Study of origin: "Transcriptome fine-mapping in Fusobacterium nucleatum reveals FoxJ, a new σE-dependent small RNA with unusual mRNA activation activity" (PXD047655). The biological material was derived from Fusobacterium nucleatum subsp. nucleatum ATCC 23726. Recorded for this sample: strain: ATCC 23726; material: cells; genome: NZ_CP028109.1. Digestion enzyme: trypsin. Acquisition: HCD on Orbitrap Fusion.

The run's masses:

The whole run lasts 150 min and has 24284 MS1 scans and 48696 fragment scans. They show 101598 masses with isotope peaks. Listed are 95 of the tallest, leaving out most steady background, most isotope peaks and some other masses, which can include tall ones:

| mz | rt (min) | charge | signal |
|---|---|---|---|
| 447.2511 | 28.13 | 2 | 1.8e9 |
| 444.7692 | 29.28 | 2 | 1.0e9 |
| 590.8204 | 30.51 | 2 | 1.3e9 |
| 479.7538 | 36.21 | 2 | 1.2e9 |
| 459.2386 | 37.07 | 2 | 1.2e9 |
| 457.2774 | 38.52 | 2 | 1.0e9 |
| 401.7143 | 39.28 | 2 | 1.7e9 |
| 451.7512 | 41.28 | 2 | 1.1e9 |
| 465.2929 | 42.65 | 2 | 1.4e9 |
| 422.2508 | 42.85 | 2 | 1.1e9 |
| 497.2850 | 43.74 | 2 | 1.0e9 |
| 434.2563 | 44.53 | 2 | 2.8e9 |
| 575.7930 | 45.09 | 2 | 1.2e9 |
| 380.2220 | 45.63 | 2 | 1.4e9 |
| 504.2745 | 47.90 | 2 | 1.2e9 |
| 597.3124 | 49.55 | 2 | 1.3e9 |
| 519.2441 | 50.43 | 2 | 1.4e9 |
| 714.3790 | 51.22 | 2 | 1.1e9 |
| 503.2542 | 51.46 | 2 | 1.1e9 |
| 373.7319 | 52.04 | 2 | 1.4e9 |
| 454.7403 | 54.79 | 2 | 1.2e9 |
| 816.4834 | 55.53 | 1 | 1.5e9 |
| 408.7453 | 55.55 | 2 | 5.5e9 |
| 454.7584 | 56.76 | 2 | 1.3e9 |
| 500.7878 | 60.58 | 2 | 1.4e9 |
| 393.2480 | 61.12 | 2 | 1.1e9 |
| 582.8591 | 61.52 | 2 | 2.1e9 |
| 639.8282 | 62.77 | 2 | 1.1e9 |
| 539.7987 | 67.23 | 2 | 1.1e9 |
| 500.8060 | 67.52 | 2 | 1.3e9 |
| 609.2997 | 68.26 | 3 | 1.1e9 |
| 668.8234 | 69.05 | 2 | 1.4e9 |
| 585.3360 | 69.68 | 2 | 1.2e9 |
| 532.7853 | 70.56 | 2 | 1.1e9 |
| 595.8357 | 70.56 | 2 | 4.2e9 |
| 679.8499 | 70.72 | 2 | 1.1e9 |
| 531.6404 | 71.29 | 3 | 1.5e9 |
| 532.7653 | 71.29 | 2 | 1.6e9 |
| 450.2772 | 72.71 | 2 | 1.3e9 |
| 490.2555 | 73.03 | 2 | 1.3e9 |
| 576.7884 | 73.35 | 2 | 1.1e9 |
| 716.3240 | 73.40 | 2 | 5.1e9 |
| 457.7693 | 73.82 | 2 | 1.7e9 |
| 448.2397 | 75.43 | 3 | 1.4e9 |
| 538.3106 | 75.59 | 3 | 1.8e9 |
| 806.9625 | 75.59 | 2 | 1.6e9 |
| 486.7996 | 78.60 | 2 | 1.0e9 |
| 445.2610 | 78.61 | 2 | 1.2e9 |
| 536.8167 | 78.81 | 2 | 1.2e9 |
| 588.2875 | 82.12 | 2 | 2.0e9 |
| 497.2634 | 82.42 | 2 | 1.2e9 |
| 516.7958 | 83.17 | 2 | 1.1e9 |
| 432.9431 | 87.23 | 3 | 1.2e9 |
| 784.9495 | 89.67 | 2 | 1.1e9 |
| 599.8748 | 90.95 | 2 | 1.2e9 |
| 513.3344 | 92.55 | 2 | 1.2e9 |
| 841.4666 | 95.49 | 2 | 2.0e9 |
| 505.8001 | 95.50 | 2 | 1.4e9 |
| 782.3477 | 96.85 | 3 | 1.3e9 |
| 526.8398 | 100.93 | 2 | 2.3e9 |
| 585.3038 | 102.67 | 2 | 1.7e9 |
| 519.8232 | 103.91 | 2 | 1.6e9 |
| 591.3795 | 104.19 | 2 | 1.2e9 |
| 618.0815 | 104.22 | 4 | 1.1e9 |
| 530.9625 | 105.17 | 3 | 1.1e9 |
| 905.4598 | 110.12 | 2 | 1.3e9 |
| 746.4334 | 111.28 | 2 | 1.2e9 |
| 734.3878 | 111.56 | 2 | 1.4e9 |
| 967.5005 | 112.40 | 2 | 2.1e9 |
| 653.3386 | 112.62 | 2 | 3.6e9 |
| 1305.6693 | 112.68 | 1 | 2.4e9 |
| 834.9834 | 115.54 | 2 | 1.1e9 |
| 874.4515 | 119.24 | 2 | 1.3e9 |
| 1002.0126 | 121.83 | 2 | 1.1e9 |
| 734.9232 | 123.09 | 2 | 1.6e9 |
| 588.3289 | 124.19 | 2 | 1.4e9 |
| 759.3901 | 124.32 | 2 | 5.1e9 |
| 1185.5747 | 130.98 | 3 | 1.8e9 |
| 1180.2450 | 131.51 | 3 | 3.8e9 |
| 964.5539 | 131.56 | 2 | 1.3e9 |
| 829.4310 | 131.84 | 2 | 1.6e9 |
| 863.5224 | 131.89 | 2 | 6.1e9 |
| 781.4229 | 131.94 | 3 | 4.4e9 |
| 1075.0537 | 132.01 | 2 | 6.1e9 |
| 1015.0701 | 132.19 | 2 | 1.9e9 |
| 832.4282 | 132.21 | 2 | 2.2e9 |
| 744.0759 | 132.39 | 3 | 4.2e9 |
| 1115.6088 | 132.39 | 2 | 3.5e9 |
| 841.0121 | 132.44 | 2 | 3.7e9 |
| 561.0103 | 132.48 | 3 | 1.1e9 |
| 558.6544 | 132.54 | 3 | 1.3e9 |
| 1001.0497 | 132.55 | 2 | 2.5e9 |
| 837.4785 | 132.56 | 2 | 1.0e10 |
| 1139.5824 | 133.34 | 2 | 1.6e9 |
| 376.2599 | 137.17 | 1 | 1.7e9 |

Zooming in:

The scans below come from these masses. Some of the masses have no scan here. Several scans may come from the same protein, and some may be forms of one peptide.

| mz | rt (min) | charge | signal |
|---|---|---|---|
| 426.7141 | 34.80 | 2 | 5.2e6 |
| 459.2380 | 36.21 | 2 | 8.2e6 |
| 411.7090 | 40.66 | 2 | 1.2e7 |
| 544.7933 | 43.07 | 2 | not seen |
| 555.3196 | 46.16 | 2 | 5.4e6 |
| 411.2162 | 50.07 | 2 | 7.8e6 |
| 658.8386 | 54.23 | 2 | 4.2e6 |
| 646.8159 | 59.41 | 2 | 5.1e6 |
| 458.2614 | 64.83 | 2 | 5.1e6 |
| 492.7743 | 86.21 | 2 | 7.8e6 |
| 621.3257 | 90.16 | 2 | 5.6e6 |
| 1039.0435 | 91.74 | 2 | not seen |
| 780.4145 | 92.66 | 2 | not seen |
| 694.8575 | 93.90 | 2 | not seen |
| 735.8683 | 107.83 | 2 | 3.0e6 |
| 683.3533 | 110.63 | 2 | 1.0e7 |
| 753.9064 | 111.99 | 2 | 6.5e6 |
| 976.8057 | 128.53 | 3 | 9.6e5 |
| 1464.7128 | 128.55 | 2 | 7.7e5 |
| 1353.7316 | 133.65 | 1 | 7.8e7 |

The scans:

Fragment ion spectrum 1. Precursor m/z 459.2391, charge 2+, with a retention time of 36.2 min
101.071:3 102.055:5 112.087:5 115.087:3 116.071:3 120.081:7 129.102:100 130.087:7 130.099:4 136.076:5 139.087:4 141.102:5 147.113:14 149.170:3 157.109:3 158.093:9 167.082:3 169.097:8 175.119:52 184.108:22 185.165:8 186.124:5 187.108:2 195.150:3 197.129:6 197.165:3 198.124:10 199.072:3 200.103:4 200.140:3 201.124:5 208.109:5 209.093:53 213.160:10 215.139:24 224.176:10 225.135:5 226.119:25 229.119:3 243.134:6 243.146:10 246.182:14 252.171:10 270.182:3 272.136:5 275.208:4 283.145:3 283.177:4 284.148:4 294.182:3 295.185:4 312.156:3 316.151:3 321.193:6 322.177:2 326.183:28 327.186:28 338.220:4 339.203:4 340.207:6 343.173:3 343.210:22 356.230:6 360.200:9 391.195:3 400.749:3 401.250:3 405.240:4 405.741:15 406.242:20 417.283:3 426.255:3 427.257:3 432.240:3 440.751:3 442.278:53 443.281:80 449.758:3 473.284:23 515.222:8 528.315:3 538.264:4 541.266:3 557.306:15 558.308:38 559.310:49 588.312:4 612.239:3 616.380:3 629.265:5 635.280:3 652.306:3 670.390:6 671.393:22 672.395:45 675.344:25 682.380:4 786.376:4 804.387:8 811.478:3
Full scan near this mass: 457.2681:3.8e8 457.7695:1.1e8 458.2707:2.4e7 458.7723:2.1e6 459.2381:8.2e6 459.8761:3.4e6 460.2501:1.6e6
Best match: LESDIANR (prob. 99%)
Fragment assignments: {"y1": 175.119, "y3": 360.200, "y4": 473.284, "y5": 588.312, "y6": 675.344, "y7": 804.387, "b2": 243.134, "y1-H2O": 157.109, "y1-NH3": 158.093, "y2-NH3": 272.136, "y3-NH3": 343.173, "y7-H2O": 786.376, "b3-H2O": 312.156, "a2": 215.139, "imm(E)": 102.055, "imm(R-NH3)": 112.087}

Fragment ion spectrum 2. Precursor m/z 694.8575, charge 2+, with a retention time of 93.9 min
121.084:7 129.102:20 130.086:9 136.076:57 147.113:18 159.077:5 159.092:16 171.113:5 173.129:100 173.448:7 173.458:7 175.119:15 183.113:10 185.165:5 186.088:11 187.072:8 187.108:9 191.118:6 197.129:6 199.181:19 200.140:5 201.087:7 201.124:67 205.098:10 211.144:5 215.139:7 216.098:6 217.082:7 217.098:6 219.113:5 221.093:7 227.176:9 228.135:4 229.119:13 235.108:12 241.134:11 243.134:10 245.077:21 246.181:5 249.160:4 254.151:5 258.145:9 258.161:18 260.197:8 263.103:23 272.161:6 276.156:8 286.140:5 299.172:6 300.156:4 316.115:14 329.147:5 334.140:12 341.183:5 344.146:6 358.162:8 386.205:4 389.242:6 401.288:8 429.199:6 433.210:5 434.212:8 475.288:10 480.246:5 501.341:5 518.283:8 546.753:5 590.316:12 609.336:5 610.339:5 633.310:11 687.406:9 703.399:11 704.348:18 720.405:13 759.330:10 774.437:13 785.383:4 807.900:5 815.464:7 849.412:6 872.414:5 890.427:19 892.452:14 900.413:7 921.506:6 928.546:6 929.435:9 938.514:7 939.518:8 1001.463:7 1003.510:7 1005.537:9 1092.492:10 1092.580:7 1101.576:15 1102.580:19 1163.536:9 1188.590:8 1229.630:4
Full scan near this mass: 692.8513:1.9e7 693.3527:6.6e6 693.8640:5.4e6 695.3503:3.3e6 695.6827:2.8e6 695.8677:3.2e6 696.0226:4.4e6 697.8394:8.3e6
Best match: TVANLWADELEK (prob. 99%)
Fragment assignments: {"y1": 147.113, "y2": 276.156, "y3": 389.242, "y4": 518.283, "y5": 633.310, "y6": 704.348, "y7": 890.427, "y8": 1003.510, "y10": 1188.590, "b2": 201.124, "b3": 272.161, "b4": 386.205, "y1-H2O": 129.102, "y1-NH3": 130.086, "y2-H2O": 258.145, "y7-H2O": 872.414, "b2-H2O": 183.113, "b3-H2O": 254.151, "a2": 173.129, "internal ANL": 299.172, "internal ADE": 316.115, "internal DEL": 358.162, "internal ADEL": 429.199, "imm(W)": 159.092}
Looks chimeric with: YGITREEQDAFALDSQLK, charge 3, m/z 695.35; its peaks: b2 221.093, y2 260.197, y4 475.288, y5 590.316, y6 703.399, y7 774.437, b7 849.412, y8 921.506, b9 1092.492, b10 1163.536

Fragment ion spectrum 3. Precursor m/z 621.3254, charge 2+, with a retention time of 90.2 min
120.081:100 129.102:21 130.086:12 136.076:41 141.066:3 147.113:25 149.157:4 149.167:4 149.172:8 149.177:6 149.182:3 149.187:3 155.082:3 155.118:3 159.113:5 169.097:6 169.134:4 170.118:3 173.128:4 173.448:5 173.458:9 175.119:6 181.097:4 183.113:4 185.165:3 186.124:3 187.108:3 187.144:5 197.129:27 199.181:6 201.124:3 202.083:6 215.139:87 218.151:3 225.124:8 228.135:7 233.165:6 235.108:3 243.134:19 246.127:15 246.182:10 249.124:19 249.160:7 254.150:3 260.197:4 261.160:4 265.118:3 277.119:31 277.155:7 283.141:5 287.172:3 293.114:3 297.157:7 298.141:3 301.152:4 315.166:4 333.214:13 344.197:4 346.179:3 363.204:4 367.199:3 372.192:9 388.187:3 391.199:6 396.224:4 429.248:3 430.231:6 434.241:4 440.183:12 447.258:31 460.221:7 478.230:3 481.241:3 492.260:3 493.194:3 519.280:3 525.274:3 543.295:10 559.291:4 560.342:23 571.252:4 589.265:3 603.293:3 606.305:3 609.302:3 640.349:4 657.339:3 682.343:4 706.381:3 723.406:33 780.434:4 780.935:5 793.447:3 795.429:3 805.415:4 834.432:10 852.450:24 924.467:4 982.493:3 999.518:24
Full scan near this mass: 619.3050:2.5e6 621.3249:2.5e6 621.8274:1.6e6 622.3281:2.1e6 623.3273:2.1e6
Best match: ELFEYINSVK (prob. 99%)
Fragment assignments: {"y1": 147.113, "y2": 246.182, "y3": 333.214, "y4": 447.258, "y5": 560.342, "y6": 723.406, "y7": 852.450, "y8": 999.518, "b2": 243.134, "y1-H2O": 129.102, "y1-NH3": 130.086, "y4-H2O": 429.248, "y4-NH3": 430.231, "y6-NH3": 706.381, "y7-H2O": 834.432, "y8-NH3": 982.493, "b2-H2O": 225.124, "b3-H2O": 372.192, "a2": 215.139, "internal SV-CO": 159.113, "internal SV-H2O": 169.097, "internal SV": 187.108, "internal NS": 202.083, "internal IN": 228.135, "internal LF-CO": 233.165, "internal FE-CO": 249.124, "internal YI-CO": 249.160, "internal LF": 261.160, "internal EY-CO": 265.118, "internal FE": 277.119, "internal YI": 277.155, "internal NSV-H2O": 283.141, "internal EY": 293.114, "internal INS-H2O": 297.157, "internal NSV": 301.152, "internal INS": 315.166, "internal YIN": 391.199, "internal FEY": 440.183, "internal YINS": 478.230, "imm(F)": 120.081, "imm(Y)": 136.076}

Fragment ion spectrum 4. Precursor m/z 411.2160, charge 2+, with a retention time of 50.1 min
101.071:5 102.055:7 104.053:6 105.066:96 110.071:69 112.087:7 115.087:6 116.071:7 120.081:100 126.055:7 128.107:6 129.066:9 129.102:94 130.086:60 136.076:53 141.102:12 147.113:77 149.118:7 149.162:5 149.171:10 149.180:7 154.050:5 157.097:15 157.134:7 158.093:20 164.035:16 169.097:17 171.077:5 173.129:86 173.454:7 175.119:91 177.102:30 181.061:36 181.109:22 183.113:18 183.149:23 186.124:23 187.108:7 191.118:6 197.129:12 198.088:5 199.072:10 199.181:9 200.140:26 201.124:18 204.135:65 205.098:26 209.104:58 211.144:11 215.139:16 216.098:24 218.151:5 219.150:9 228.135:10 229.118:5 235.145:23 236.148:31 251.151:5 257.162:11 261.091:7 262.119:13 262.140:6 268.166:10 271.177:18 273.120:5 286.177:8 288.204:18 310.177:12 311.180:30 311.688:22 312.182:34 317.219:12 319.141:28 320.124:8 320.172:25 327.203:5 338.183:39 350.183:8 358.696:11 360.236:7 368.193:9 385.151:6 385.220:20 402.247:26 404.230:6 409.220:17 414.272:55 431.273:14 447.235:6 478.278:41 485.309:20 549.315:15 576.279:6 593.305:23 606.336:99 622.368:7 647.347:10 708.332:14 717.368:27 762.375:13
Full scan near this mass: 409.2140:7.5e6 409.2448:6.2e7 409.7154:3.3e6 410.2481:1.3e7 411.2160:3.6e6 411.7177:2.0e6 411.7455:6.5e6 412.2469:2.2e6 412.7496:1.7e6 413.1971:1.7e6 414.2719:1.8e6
Best match: SQGFNIR (prob. 99%)
Fragment assignments: {"y1": 175.119, "y2": 288.204, "y3": 402.247, "y4": 549.315, "y5": 606.336, "b2": 216.098, "b3": 273.120, "y1-NH3": 158.093, "y2-NH3": 271.177, "y3-NH3": 385.220, "y6-NH3": 717.368, "b2-H2O": 198.088, "b2-NH3": 199.072, "internal GFN": 319.141, "imm(Q)": 101.071, "imm(R-NH3)": 112.087, "imm(F)": 120.081}

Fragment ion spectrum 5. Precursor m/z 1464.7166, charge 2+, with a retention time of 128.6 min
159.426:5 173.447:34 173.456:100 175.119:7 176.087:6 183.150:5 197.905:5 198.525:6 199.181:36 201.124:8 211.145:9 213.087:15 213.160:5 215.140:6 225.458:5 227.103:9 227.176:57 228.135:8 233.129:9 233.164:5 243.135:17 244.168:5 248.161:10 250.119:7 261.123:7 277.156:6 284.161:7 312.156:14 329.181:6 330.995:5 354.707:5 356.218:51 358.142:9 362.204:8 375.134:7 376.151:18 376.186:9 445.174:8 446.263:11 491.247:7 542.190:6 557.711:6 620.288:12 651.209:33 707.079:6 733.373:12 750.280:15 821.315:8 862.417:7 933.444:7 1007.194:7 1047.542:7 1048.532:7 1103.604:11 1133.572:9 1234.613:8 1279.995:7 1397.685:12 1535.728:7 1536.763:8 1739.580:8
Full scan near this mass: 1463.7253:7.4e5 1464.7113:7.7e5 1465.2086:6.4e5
Best match: ILEIPYDC(cam)DVALEYTSLAELEENTK (prob. 90%)
Fragment assignments: {"y2": 248.161, "y3": 362.204, "y4": 491.247, "y5": 620.288, "y6": 733.373, "y7": 862.417, "y8": 933.444, "y10": 1133.572, "y11": 1234.613, "y12": 1397.685, "b2": 227.176, "b3": 356.218, "a2": 199.181, "internal C(cam)DV": 375.134, "internal PYD": 376.151, "internal PYDC(cam)D": 651.209, "internal PYDC(cam)DV": 750.280}

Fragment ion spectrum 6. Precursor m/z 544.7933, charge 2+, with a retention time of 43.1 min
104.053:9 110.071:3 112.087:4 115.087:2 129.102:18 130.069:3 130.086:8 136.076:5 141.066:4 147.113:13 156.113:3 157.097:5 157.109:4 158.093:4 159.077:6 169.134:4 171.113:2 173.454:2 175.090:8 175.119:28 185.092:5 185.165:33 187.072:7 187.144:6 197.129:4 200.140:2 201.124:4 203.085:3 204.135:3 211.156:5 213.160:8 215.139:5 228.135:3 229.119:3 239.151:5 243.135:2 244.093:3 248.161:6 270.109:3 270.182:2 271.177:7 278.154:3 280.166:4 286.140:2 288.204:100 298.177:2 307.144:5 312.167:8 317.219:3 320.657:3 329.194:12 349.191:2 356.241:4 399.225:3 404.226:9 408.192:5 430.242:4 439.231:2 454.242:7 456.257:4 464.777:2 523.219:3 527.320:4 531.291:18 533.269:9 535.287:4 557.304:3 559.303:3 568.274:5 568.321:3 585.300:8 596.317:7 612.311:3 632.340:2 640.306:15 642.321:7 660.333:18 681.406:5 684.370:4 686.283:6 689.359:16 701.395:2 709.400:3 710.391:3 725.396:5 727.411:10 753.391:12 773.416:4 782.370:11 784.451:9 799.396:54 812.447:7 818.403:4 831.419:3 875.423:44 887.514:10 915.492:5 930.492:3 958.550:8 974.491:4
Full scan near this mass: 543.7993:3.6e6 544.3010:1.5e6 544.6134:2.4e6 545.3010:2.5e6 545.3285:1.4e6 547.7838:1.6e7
Best match: LVGEGVEGATR via the M+1 peak (prob. 99%)
Fragment assignments: {"y1": 175.119, "y4": 404.226, "y5": 533.269, "y6": 632.340, "y7": 689.359, "y8": 818.403, "y9": 875.423, "y10": 974.491, "b2": 213.160, "b3": 270.182, "b4": 399.225, "y1-H2O": 157.109, "y1-NH3": 158.093, "y3-H2O": 329.194, "a2": 185.165, "parent-H2O^2+": 535.287, "internal GEG": 244.093, "internal VGE": 286.140, "imm(R-NH3)": 112.087}

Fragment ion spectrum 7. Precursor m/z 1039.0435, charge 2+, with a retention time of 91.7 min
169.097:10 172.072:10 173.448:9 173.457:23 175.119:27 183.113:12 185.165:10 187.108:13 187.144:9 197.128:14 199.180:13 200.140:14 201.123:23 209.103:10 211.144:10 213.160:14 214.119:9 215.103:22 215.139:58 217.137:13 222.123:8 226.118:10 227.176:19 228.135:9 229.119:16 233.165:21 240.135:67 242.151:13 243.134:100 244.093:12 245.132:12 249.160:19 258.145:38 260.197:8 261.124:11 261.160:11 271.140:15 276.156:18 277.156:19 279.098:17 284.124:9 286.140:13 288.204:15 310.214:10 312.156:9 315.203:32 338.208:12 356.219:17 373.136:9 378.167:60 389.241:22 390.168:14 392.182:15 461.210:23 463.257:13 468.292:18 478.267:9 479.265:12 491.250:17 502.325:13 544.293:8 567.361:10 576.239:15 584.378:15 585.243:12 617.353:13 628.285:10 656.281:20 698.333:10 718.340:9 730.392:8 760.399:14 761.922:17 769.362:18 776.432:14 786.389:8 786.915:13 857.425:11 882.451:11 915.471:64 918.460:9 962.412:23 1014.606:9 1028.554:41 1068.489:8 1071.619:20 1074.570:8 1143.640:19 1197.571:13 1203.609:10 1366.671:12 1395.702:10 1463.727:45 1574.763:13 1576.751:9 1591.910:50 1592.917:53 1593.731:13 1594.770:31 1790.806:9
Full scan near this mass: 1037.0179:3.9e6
Best match: ELIEKPYESLQEDILEK via the M+1 peak (prob. 99%)
Fragment assignments: {"y2": 276.156, "y3": 389.241, "y4": 502.325, "y5": 617.353, "y9": 1074.570, "y10": 1203.609, "y11": 1366.671, "y12": 1463.727, "b2": 243.134, "b3": 356.219, "b13": 1574.763, "y2-H2O": 258.145, "y7-NH3": 857.425, "b3-H2O": 338.208, "a2": 215.139, "internal QED": 373.136, "internal PYE": 390.168, "internal PYESLQ": 718.340}

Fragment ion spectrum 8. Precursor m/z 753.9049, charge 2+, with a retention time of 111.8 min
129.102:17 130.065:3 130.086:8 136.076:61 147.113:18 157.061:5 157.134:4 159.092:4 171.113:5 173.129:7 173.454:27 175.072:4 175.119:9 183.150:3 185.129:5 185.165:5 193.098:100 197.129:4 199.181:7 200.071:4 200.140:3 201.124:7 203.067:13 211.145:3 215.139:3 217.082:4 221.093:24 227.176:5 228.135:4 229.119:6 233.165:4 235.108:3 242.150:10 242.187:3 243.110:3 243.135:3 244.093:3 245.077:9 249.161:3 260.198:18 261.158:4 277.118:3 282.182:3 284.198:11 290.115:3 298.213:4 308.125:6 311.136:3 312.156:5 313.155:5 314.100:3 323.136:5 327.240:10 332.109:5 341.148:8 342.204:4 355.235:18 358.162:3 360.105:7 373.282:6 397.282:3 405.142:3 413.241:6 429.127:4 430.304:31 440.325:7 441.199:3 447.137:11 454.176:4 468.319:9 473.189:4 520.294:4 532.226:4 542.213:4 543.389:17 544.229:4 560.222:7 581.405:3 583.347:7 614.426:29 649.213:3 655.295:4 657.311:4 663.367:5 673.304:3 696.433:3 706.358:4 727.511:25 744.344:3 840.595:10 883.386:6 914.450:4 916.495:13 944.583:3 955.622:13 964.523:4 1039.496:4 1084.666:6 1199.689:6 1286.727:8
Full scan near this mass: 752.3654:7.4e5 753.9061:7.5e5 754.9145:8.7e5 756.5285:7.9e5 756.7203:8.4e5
Best match: GYSDEDLLALGLIK (prob. 99%)
Fragment assignments: {"y1": 147.113, "y2": 260.198, "y3": 373.282, "y4": 430.304, "y5": 543.389, "y6": 614.426, "y7": 727.511, "y8": 840.595, "y9": 955.622, "y10": 1084.666, "y11": 1199.689, "y12": 1286.727, "b2": 221.093, "b3": 308.125, "y1-H2O": 129.102, "y1-NH3": 130.086, "y2-H2O": 242.187, "b3-H2O": 290.115, "b4-H2O": 405.142, "b6-H2O": 649.213, "a2": 193.098, "internal LA-CO": 157.134, "internal LG": 171.113, "internal SD-CO": 175.072, "internal LA": 185.129, "internal LL-CO": 199.181, "internal DL-CO": 201.124, "internal SD": 203.067, "internal DE-CO": 217.082, "internal LL": 227.176, "internal DL": 229.119, "internal ALG": 242.150, "internal DE": 245.077, "internal LGL": 284.198, "internal LLA": 298.213, "internal SDE-H2O": 314.100, "internal SDE": 332.109, "internal DLL": 342.204, "internal LALG": 355.235, "internal EDL": 358.162, "internal DED": 360.105, "internal LGLI": 397.282, "internal DLLA": 413.241, "internal SDED": 447.137, "internal DEDL": 473.189, "imm(Y)": 136.076}

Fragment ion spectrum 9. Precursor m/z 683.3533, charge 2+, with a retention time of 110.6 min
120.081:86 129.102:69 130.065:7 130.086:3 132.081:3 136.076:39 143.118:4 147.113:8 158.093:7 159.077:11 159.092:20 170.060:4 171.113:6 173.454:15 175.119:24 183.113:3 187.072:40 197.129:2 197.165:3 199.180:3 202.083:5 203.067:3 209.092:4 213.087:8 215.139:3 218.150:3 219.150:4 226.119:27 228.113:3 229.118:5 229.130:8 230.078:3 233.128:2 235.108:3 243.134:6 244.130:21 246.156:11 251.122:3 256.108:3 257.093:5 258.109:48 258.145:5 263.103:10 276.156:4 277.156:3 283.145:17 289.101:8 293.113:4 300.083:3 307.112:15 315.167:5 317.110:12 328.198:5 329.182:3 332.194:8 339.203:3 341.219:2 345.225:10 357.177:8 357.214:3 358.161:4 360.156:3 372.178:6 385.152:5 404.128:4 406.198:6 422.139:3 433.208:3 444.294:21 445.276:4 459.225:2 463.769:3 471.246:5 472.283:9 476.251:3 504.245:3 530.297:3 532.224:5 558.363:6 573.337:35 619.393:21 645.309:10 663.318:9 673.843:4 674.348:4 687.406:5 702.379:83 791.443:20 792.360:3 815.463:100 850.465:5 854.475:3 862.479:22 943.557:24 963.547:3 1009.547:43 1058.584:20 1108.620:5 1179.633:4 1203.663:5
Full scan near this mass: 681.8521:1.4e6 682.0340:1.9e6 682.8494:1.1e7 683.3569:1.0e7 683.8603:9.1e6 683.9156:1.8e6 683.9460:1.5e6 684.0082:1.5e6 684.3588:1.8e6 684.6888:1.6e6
Best match: WSELYELLNAK (prob. 90%)
Fragment assignments: {"y1": 147.113, "y2": 218.150, "y3": 332.194, "y4": 445.276, "y5": 558.363, "y6": 687.406, "y7": 850.465, "y8": 963.547, "y10": 1179.633, "y1-H2O": 129.102, "y1-NH3": 130.086, "y3-NH3": 315.167, "b2-H2O": 256.108, "b3-H2O": 385.152, "parent-H2O^2+": 674.348, "imm(Y)": 136.076, "imm(W)": 159.092}

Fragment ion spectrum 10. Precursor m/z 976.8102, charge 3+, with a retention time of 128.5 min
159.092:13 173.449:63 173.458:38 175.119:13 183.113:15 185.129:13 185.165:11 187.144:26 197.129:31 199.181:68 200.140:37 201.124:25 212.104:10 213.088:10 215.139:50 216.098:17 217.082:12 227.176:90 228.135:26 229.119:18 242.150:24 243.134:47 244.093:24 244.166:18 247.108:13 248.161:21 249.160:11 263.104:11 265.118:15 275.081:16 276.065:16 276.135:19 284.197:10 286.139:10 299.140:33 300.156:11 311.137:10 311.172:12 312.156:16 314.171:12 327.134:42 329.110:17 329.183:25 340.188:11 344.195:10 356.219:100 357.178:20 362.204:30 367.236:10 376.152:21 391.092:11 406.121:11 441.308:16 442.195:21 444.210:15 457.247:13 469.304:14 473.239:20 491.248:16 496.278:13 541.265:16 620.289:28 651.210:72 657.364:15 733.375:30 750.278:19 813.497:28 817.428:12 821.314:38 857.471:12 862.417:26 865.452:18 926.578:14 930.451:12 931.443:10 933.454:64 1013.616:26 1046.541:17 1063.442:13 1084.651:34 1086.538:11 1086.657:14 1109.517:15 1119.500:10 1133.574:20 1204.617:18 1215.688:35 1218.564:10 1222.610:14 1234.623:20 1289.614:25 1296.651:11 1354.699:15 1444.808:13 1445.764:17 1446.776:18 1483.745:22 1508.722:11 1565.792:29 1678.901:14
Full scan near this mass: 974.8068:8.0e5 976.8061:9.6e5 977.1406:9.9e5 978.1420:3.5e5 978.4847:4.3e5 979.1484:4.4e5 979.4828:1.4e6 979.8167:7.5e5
Same neutral mass as scan 5, at another charge and at about the same time. The peaks in common include scan 5's y3, y4, y5, y6, y7, y8, y10 and y11.
Best match: ILEIPYDC(cam)DVALEYTSLAELEENTK (prob. 99%)
Fragment assignments: {"y2": 248.161, "y3": 362.204, "y4": 491.248, "y5": 620.289, "y6": 733.375, "y7": 862.417, "y8": 933.454, "y9": 1046.541, "y10": 1133.574, "y11": 1234.623, "b2": 227.176, "b3": 356.219, "b4": 469.304, "b9": 1119.500, "b10": 1218.564, "b11": 1289.614, "y3-H2O": 344.195, "y4-H2O": 473.239, "y13-H2O": 1508.722, "a2": 199.181, "a4": 441.308, "internal VAL": 284.197, "internal DVA": 286.139, "internal ALE": 314.171, "internal EIP": 340.188, "internal PYD": 376.152, "internal DC(cam)D": 391.092, "internal PYDC(cam)D": 651.210, "internal PYDC(cam)DV": 750.278}

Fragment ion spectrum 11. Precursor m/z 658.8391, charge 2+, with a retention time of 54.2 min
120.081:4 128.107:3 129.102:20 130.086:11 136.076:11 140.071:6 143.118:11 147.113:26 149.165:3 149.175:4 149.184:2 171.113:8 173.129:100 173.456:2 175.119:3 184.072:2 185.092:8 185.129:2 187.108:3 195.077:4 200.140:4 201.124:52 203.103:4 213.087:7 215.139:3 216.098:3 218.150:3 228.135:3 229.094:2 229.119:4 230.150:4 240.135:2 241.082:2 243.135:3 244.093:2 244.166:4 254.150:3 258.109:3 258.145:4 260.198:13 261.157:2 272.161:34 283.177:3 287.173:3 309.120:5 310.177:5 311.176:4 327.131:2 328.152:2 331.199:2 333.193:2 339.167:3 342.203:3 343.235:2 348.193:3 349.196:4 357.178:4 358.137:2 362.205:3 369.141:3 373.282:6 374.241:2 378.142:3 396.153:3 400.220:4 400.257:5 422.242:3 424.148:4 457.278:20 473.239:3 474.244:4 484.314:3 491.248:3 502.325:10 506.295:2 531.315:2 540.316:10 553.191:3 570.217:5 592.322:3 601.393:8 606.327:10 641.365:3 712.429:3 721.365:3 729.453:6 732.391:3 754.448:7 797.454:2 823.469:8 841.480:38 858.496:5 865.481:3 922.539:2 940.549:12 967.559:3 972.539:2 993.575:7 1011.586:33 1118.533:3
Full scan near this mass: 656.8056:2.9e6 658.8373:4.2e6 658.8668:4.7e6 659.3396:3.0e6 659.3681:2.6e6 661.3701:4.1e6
Best match: ETNNEQVEIIK (prob. 99%)
Fragment assignments: {"y1": 147.113, "y2": 260.198, "y3": 373.282, "y4": 502.325, "y5": 601.393, "y6": 729.453, "y7": 858.496, "y8": 972.539, "y1-H2O": 129.102, "y1-NH3": 130.086, "y4-H2O": 484.314, "y6-NH3": 712.429, "b2-H2O": 213.087, "b3-H2O": 327.131, "b5-H2O": 570.217, "a2": 203.103, "internal EQV-H2O": 339.167, "internal VEI": 342.203, "internal EQV": 357.178, "internal NNE": 358.137}
Looks chimeric with: SIEEQLQETNK, charge 2, m/z 659.83; its peaks: b2 201.124, y2 261.157, y3 362.205, y4 491.248, y6 732.391, y9 1118.533

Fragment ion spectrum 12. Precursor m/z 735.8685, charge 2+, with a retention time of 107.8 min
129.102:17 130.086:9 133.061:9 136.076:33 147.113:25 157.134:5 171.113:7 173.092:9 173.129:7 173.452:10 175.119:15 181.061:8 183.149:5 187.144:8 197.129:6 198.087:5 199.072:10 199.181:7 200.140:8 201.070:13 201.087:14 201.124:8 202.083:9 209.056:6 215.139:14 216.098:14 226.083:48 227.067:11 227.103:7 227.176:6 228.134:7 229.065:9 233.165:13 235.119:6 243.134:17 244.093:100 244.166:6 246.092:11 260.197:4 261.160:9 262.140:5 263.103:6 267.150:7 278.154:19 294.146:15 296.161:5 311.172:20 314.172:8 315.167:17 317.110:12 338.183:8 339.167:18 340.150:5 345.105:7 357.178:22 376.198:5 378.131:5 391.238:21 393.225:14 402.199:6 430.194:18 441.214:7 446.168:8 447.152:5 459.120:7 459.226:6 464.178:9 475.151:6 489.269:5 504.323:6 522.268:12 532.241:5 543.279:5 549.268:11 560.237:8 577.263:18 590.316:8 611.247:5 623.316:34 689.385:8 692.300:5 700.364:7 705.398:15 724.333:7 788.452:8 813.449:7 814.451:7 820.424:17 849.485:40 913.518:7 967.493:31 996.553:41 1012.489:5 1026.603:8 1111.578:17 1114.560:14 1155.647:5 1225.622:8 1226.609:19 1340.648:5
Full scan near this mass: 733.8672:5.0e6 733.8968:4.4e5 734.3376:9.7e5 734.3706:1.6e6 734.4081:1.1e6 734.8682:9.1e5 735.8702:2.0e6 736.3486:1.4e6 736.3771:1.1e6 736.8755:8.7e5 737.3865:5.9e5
Best match: ENLFFDSNIIMK (prob. 99%)
Fragment assignments: {"y1": 147.113, "y2": 278.154, "y3": 391.238, "y4": 504.323, "y6": 705.398, "y7": 820.424, "y8": 967.493, "y9": 1114.560, "b2": 244.093, "b3": 357.178, "y1-H2O": 129.102, "y1-NH3": 130.086, "y7-NH3^2+": 402.199, "y9-NH3^2+": 549.268, "b2-H2O": 226.083, "b2-NH3": 227.067, "b3-H2O": 339.167, "b3-NH3": 340.150, "a2": 216.098, "internal SNI": 315.167, "internal DSN": 317.110, "internal DSNI": 430.194, "internal FDSN": 464.178, "internal NLFF": 522.268}

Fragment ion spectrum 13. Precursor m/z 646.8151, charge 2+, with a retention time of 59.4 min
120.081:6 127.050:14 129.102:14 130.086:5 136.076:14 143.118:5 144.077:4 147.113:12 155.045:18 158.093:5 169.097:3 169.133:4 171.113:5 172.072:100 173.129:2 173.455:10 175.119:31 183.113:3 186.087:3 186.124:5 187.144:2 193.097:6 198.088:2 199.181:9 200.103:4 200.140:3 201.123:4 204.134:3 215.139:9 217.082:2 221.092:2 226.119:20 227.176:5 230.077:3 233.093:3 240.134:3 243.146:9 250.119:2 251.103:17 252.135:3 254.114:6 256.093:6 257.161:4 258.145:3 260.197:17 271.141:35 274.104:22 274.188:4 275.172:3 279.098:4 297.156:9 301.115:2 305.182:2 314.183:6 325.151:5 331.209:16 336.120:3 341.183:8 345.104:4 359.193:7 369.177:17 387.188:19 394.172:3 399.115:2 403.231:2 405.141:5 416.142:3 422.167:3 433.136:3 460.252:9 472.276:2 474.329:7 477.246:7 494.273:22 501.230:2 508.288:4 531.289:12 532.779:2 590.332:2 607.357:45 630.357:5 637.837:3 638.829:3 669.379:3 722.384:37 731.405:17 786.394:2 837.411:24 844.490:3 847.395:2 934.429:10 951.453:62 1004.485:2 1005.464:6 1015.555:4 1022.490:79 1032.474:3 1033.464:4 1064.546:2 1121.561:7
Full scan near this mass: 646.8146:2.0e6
Best match: GNVANDDLYGVR (prob. 99%)
Fragment assignments: {"y1": 175.119, "y2": 274.188, "y3": 331.209, "y4": 494.273, "y5": 607.357, "y6": 722.384, "y7": 837.411, "y8": 951.453, "y9": 1022.490, "y10": 1121.561, "b2": 172.072, "b3": 271.141, "y1-NH3": 158.093, "y2-NH3": 257.161, "y3-NH3": 314.183, "y4-NH3": 477.246, "y5-NH3": 590.332, "y8-NH3": 934.429, "y9-H2O": 1004.485, "y9-NH3": 1005.464, "b2-NH3": 155.045, "b3-NH3": 254.114, "b4-NH3": 325.151, "a2": 144.077, "a3": 243.146, "internal VA-CO": 143.118, "internal VA": 171.113, "internal AN": 186.087, "internal YG-CO": 193.097, "internal YG": 221.092, "internal ND": 230.077, "internal AND": 301.115, "internal NDD": 345.104, "internal ANDD": 416.142, "imm(Y)": 136.076}

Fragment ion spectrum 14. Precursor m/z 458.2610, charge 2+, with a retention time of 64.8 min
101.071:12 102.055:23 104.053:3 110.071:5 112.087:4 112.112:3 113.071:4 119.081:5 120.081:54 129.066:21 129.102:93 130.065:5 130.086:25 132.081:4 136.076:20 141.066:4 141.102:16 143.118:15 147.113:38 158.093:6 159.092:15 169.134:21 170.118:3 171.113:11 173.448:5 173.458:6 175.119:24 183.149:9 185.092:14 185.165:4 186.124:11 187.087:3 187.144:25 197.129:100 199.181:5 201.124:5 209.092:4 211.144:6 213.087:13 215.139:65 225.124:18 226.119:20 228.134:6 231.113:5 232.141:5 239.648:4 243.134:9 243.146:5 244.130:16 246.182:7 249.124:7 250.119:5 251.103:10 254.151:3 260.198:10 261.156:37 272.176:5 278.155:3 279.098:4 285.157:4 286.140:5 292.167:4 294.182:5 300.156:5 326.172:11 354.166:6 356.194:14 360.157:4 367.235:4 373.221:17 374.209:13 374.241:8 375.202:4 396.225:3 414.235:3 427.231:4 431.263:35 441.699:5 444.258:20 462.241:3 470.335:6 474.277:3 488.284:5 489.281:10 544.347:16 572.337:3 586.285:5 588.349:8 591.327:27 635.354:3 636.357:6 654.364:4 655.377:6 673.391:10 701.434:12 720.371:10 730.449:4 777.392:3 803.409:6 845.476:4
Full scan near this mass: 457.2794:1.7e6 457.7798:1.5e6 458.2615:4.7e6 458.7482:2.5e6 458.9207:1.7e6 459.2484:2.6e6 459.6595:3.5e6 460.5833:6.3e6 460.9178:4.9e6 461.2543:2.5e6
Best match: EIELGLNK (prob. 99%)
Fragment assignments: {"y1": 147.113, "y2": 261.156, "y3": 374.241, "y4": 431.263, "y5": 544.347, "y6": 673.391, "b2": 243.134, "y1-H2O": 129.102, "y1-NH3": 130.086, "y2-H2O": 243.146, "y2-NH3": 244.130, "y4-NH3": 414.235, "b2-H2O": 225.124, "b3-H2O": 354.166, "a1": 102.055, "a2": 215.139, "internal GLN": 285.157, "internal ELG": 300.156}

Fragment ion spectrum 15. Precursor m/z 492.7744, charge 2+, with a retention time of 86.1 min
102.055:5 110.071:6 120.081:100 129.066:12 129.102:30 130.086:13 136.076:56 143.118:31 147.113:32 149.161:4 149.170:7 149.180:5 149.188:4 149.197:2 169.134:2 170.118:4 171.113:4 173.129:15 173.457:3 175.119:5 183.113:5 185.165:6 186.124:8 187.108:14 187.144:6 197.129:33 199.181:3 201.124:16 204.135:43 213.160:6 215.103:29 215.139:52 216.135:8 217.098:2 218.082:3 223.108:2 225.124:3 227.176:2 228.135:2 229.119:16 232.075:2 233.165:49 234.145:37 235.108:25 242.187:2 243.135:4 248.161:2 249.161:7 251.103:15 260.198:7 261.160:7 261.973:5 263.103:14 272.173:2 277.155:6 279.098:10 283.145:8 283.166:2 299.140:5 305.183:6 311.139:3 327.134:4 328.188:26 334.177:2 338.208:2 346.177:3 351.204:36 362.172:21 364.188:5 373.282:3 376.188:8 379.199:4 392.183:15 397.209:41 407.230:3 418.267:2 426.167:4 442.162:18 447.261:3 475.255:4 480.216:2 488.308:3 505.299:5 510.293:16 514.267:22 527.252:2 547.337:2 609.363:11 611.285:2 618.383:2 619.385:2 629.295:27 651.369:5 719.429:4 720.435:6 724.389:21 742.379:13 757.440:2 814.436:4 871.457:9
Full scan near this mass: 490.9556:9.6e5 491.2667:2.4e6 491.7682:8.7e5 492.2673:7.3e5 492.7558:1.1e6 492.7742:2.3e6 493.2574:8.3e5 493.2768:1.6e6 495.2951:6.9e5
Best match: LFDVLYSK (prob. 99%)
Fragment assignments: {"y1": 147.113, "y2": 234.145, "y3": 397.209, "y4": 510.293, "y5": 609.363, "y5^2+": 305.183, "y6": 724.389, "y7": 871.457, "b2": 261.160, "b3": 376.188, "b4": 475.255, "y1-H2O": 129.102, "y1-NH3": 130.086, "y2-H2O": 216.135, "y3-H2O": 379.199, "a2": 233.165, "a4": 447.261, "internal DVL": 328.188, "internal LYS-H2O": 346.177, "internal FDV": 362.172, "internal LYS": 364.188, "imm(F)": 120.081, "imm(Y)": 136.076}

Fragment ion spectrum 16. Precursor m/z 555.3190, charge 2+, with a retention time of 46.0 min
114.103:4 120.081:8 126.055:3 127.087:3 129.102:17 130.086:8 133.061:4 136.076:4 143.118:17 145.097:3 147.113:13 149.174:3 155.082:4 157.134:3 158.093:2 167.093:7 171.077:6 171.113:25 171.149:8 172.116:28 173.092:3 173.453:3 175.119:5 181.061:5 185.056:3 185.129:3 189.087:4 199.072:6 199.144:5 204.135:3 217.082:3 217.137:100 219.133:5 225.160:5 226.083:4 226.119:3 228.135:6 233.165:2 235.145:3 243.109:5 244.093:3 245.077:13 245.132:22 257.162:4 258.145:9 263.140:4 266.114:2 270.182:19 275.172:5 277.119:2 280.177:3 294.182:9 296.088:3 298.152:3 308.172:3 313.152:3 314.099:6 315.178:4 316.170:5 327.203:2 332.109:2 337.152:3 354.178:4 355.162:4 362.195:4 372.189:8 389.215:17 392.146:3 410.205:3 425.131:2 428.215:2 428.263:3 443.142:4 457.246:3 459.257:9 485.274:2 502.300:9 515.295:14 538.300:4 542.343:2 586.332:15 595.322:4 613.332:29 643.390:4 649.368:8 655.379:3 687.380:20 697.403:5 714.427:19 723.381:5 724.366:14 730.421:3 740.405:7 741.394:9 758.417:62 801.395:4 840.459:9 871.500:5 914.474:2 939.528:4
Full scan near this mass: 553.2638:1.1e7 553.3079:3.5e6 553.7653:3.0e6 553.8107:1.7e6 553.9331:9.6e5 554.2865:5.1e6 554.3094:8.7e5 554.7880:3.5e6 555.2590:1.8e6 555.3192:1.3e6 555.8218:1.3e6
Best match: AVVVQGPPGTGK (prob. 99%)
Fragment assignments: {"y1": 147.113, "y2": 204.135, "y5": 459.257, "y7": 613.332, "y8": 741.394, "y9": 840.459, "y10": 939.528, "b2": 171.113, "b3": 270.182, "y1-H2O": 129.102, "y1-NH3": 130.086, "y6-H2O": 538.300, "y7-H2O": 595.322, "y8-H2O": 723.381, "y8-NH3": 724.366, "y8-H2O^2+": 362.195, "b8-H2O": 730.421, "a2": 143.118, "internal PGTG": 313.152, "internal VVQ": 327.203, "internal PPGTG": 410.205}

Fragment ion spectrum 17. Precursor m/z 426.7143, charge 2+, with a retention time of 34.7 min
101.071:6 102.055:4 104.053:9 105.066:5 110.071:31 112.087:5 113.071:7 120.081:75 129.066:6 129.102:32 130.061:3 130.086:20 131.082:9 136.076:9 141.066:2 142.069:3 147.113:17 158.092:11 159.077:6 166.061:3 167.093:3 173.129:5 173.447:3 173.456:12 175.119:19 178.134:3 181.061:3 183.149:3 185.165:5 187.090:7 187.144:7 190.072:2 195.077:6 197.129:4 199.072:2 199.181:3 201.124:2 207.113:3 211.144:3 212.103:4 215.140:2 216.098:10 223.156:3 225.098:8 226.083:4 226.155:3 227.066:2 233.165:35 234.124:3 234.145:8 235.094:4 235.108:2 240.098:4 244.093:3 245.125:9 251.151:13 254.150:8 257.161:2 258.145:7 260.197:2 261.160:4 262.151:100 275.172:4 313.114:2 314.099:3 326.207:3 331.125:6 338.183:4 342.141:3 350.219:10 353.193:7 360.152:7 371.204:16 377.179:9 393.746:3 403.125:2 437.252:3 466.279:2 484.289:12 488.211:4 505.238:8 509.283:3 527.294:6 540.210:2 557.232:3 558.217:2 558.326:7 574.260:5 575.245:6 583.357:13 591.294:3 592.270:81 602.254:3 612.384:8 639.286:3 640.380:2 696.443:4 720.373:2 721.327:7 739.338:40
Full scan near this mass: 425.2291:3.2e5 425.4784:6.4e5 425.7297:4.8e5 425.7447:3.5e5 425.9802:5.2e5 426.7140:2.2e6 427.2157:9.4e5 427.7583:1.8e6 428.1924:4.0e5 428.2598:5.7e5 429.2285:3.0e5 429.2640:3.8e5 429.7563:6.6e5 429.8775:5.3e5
Best match: IFSQDSR (prob. 99%)
Fragment assignments: {"y1": 175.119, "y2": 262.151, "y3": 377.179, "y4": 505.238, "y5": 592.270, "y6": 739.338, "b2": 261.160, "y1-NH3": 158.092, "y2-NH3": 245.125, "y3-NH3": 360.152, "y4-NH3": 488.211, "y5-NH3": 575.245, "y6-H2O": 721.327, "a2": 233.165, "internal FS-CO": 207.113, "internal SQ": 216.098, "internal FS": 235.108, "internal QD": 244.093, "internal SQD-H2O": 313.114, "internal SQD": 331.125, "imm(Q)": 101.071, "imm(R-NH3)": 112.087, "imm(F)": 120.081}

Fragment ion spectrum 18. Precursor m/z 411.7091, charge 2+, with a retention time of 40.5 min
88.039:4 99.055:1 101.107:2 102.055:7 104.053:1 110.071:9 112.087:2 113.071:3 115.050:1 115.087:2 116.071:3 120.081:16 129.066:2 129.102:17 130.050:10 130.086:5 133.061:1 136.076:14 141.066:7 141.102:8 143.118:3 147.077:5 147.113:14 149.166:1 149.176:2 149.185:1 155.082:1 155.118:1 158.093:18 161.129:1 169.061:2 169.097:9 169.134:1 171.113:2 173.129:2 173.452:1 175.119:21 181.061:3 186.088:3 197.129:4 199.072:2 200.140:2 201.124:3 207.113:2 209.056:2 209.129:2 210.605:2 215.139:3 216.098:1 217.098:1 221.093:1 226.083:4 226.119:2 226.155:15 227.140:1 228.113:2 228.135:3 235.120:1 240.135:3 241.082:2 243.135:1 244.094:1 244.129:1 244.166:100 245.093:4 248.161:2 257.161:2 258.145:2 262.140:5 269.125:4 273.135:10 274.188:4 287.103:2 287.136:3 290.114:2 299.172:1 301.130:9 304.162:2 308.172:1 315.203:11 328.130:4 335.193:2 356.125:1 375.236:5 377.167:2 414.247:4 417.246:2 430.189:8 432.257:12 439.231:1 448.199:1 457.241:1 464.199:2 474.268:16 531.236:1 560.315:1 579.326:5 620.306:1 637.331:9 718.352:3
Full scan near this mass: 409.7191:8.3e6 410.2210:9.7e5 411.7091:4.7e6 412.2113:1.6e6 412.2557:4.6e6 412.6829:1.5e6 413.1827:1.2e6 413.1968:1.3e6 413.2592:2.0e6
Best match: NAYGIER (prob. 99%)
Fragment assignments: {"y1": 175.119, "y2": 304.162, "y3": 417.246, "y4": 474.268, "y5": 637.331, "b2": 186.088, "y2-NH3": 287.136, "y4-NH3": 457.241, "y5-NH3": 620.306, "b2-NH3": 169.061, "a2": 158.093, "imm(E)": 102.055, "imm(R-NH3)": 112.087, "imm(Y)": 136.076}

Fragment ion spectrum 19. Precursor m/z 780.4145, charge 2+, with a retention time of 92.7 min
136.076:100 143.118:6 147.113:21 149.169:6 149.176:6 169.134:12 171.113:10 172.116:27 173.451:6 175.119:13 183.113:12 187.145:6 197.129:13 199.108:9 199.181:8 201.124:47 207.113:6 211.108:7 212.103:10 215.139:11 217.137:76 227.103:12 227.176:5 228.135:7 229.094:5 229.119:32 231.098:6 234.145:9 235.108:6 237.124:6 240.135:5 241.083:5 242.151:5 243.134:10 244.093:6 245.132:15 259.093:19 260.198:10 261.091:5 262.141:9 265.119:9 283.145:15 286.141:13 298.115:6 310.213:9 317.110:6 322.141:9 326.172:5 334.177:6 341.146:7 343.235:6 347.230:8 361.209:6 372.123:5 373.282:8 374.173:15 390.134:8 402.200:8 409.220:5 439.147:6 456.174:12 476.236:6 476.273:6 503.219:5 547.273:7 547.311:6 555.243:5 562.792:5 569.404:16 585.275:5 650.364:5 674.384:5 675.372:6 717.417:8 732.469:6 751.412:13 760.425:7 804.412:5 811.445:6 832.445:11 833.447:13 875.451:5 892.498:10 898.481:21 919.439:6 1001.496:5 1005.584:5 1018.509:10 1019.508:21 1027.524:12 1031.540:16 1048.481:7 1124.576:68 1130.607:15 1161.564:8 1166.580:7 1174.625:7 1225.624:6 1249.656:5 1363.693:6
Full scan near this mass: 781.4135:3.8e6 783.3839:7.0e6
Best match: VPNEDIC(cam)YPVLLK (prob. 99%)
Fragment assignments: {"y1": 147.113, "y2": 260.198, "y3": 373.282, "y5": 569.404, "y6": 732.469, "y7": 892.498, "y8": 1005.584, "y10": 1249.656, "y11": 1363.693, "b2": 197.129, "b5": 555.243, "a2": 169.134, "imm(Y)": 136.076}
Looks chimeric with: MIEEMINNSLLEDEKADVDK, charge 3, m/z 779.38; its peaks: b2 245.132, y2 262.141, y3 361.209, b3 374.173, y4 476.236, b4 503.219, y5 547.273, y6 675.372, y7 804.412, y8 919.439, y9 1048.481, y10 1161.564

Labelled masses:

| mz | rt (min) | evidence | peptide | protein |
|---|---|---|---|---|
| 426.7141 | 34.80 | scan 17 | IFSQDSR | dnaG |
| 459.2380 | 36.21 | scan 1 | LESDIANR | dnaG |
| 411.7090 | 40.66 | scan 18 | NAYGIER | dnaG |
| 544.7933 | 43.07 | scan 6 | LVGEGVEGATR via the M+1 peak | Disulfide isomerase (D5R9Z1) |
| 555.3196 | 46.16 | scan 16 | AVVVQGPPGTGK | Disulfide isomerase (D5R9Z1) |
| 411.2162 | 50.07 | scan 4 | SQGFNIR | dnaG |
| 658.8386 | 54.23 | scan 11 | ETNNEQVEIIK | Disulfide isomerase (D5R9Z1) |
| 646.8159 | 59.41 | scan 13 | GNVANDDLYGVR | Disulfide isomerase (D5R9Z1) |
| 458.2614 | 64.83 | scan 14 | EIELGLNK | Disulfide isomerase (D5R9Z1) |
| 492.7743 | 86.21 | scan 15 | LFDVLYSK | Disulfide isomerase (D5R9Z1) |
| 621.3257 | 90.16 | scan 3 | ELFEYINSVK | Disulfide isomerase (D5R9Z1) |
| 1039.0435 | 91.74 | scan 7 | ELIEKPYESLQEDILEK via the M+1 peak | Disulfide isomerase (D5R9Z1) |
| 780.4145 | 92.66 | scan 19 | VPNEDIC(cam)YPVLLK | Disulfide isomerase (D5R9Z1) |
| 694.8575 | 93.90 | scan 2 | TVANLWADELEK | Disulfide isomerase (D5R9Z1) |
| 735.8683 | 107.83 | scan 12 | ENLFFDSNIIMK | dnaG |
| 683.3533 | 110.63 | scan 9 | WSELYELLNAK | dnaG |
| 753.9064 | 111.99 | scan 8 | GYSDEDLLALGLIK | dnaG |
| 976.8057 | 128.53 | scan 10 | ILEIPYDC(cam)DVALEYTSLAELEENTK | Disulfide isomerase (D5R9Z1) |
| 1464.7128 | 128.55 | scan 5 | ILEIPYDC(cam)DVALEYTSLAELEENTK | Disulfide isomerase (D5R9Z1) |
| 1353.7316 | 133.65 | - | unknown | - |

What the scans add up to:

- Scans 1, 4, 8, 9, 12, 17 and 18: 7 peptides of DNA primase (dnaG, D5RBS5). These scans cover residues 125-131, 159-183, 240-246, 322-328, 478-485 and 496-507 of its 603 residues.
- Scans 2, 3, 5, 6, 7, 10, 11, 13, 14, 15, 16 and 19: 11 peptides of Disulfide isomerase (HMPREF0397_0026, D5R9Z1). These scans cover residues 145-152, 174-186, 344-354, 361-372, 542-549, 715-739, 905-916, 941-957, 1106-1117, 1276-1286 and 1319-1328 of its 1475 residues.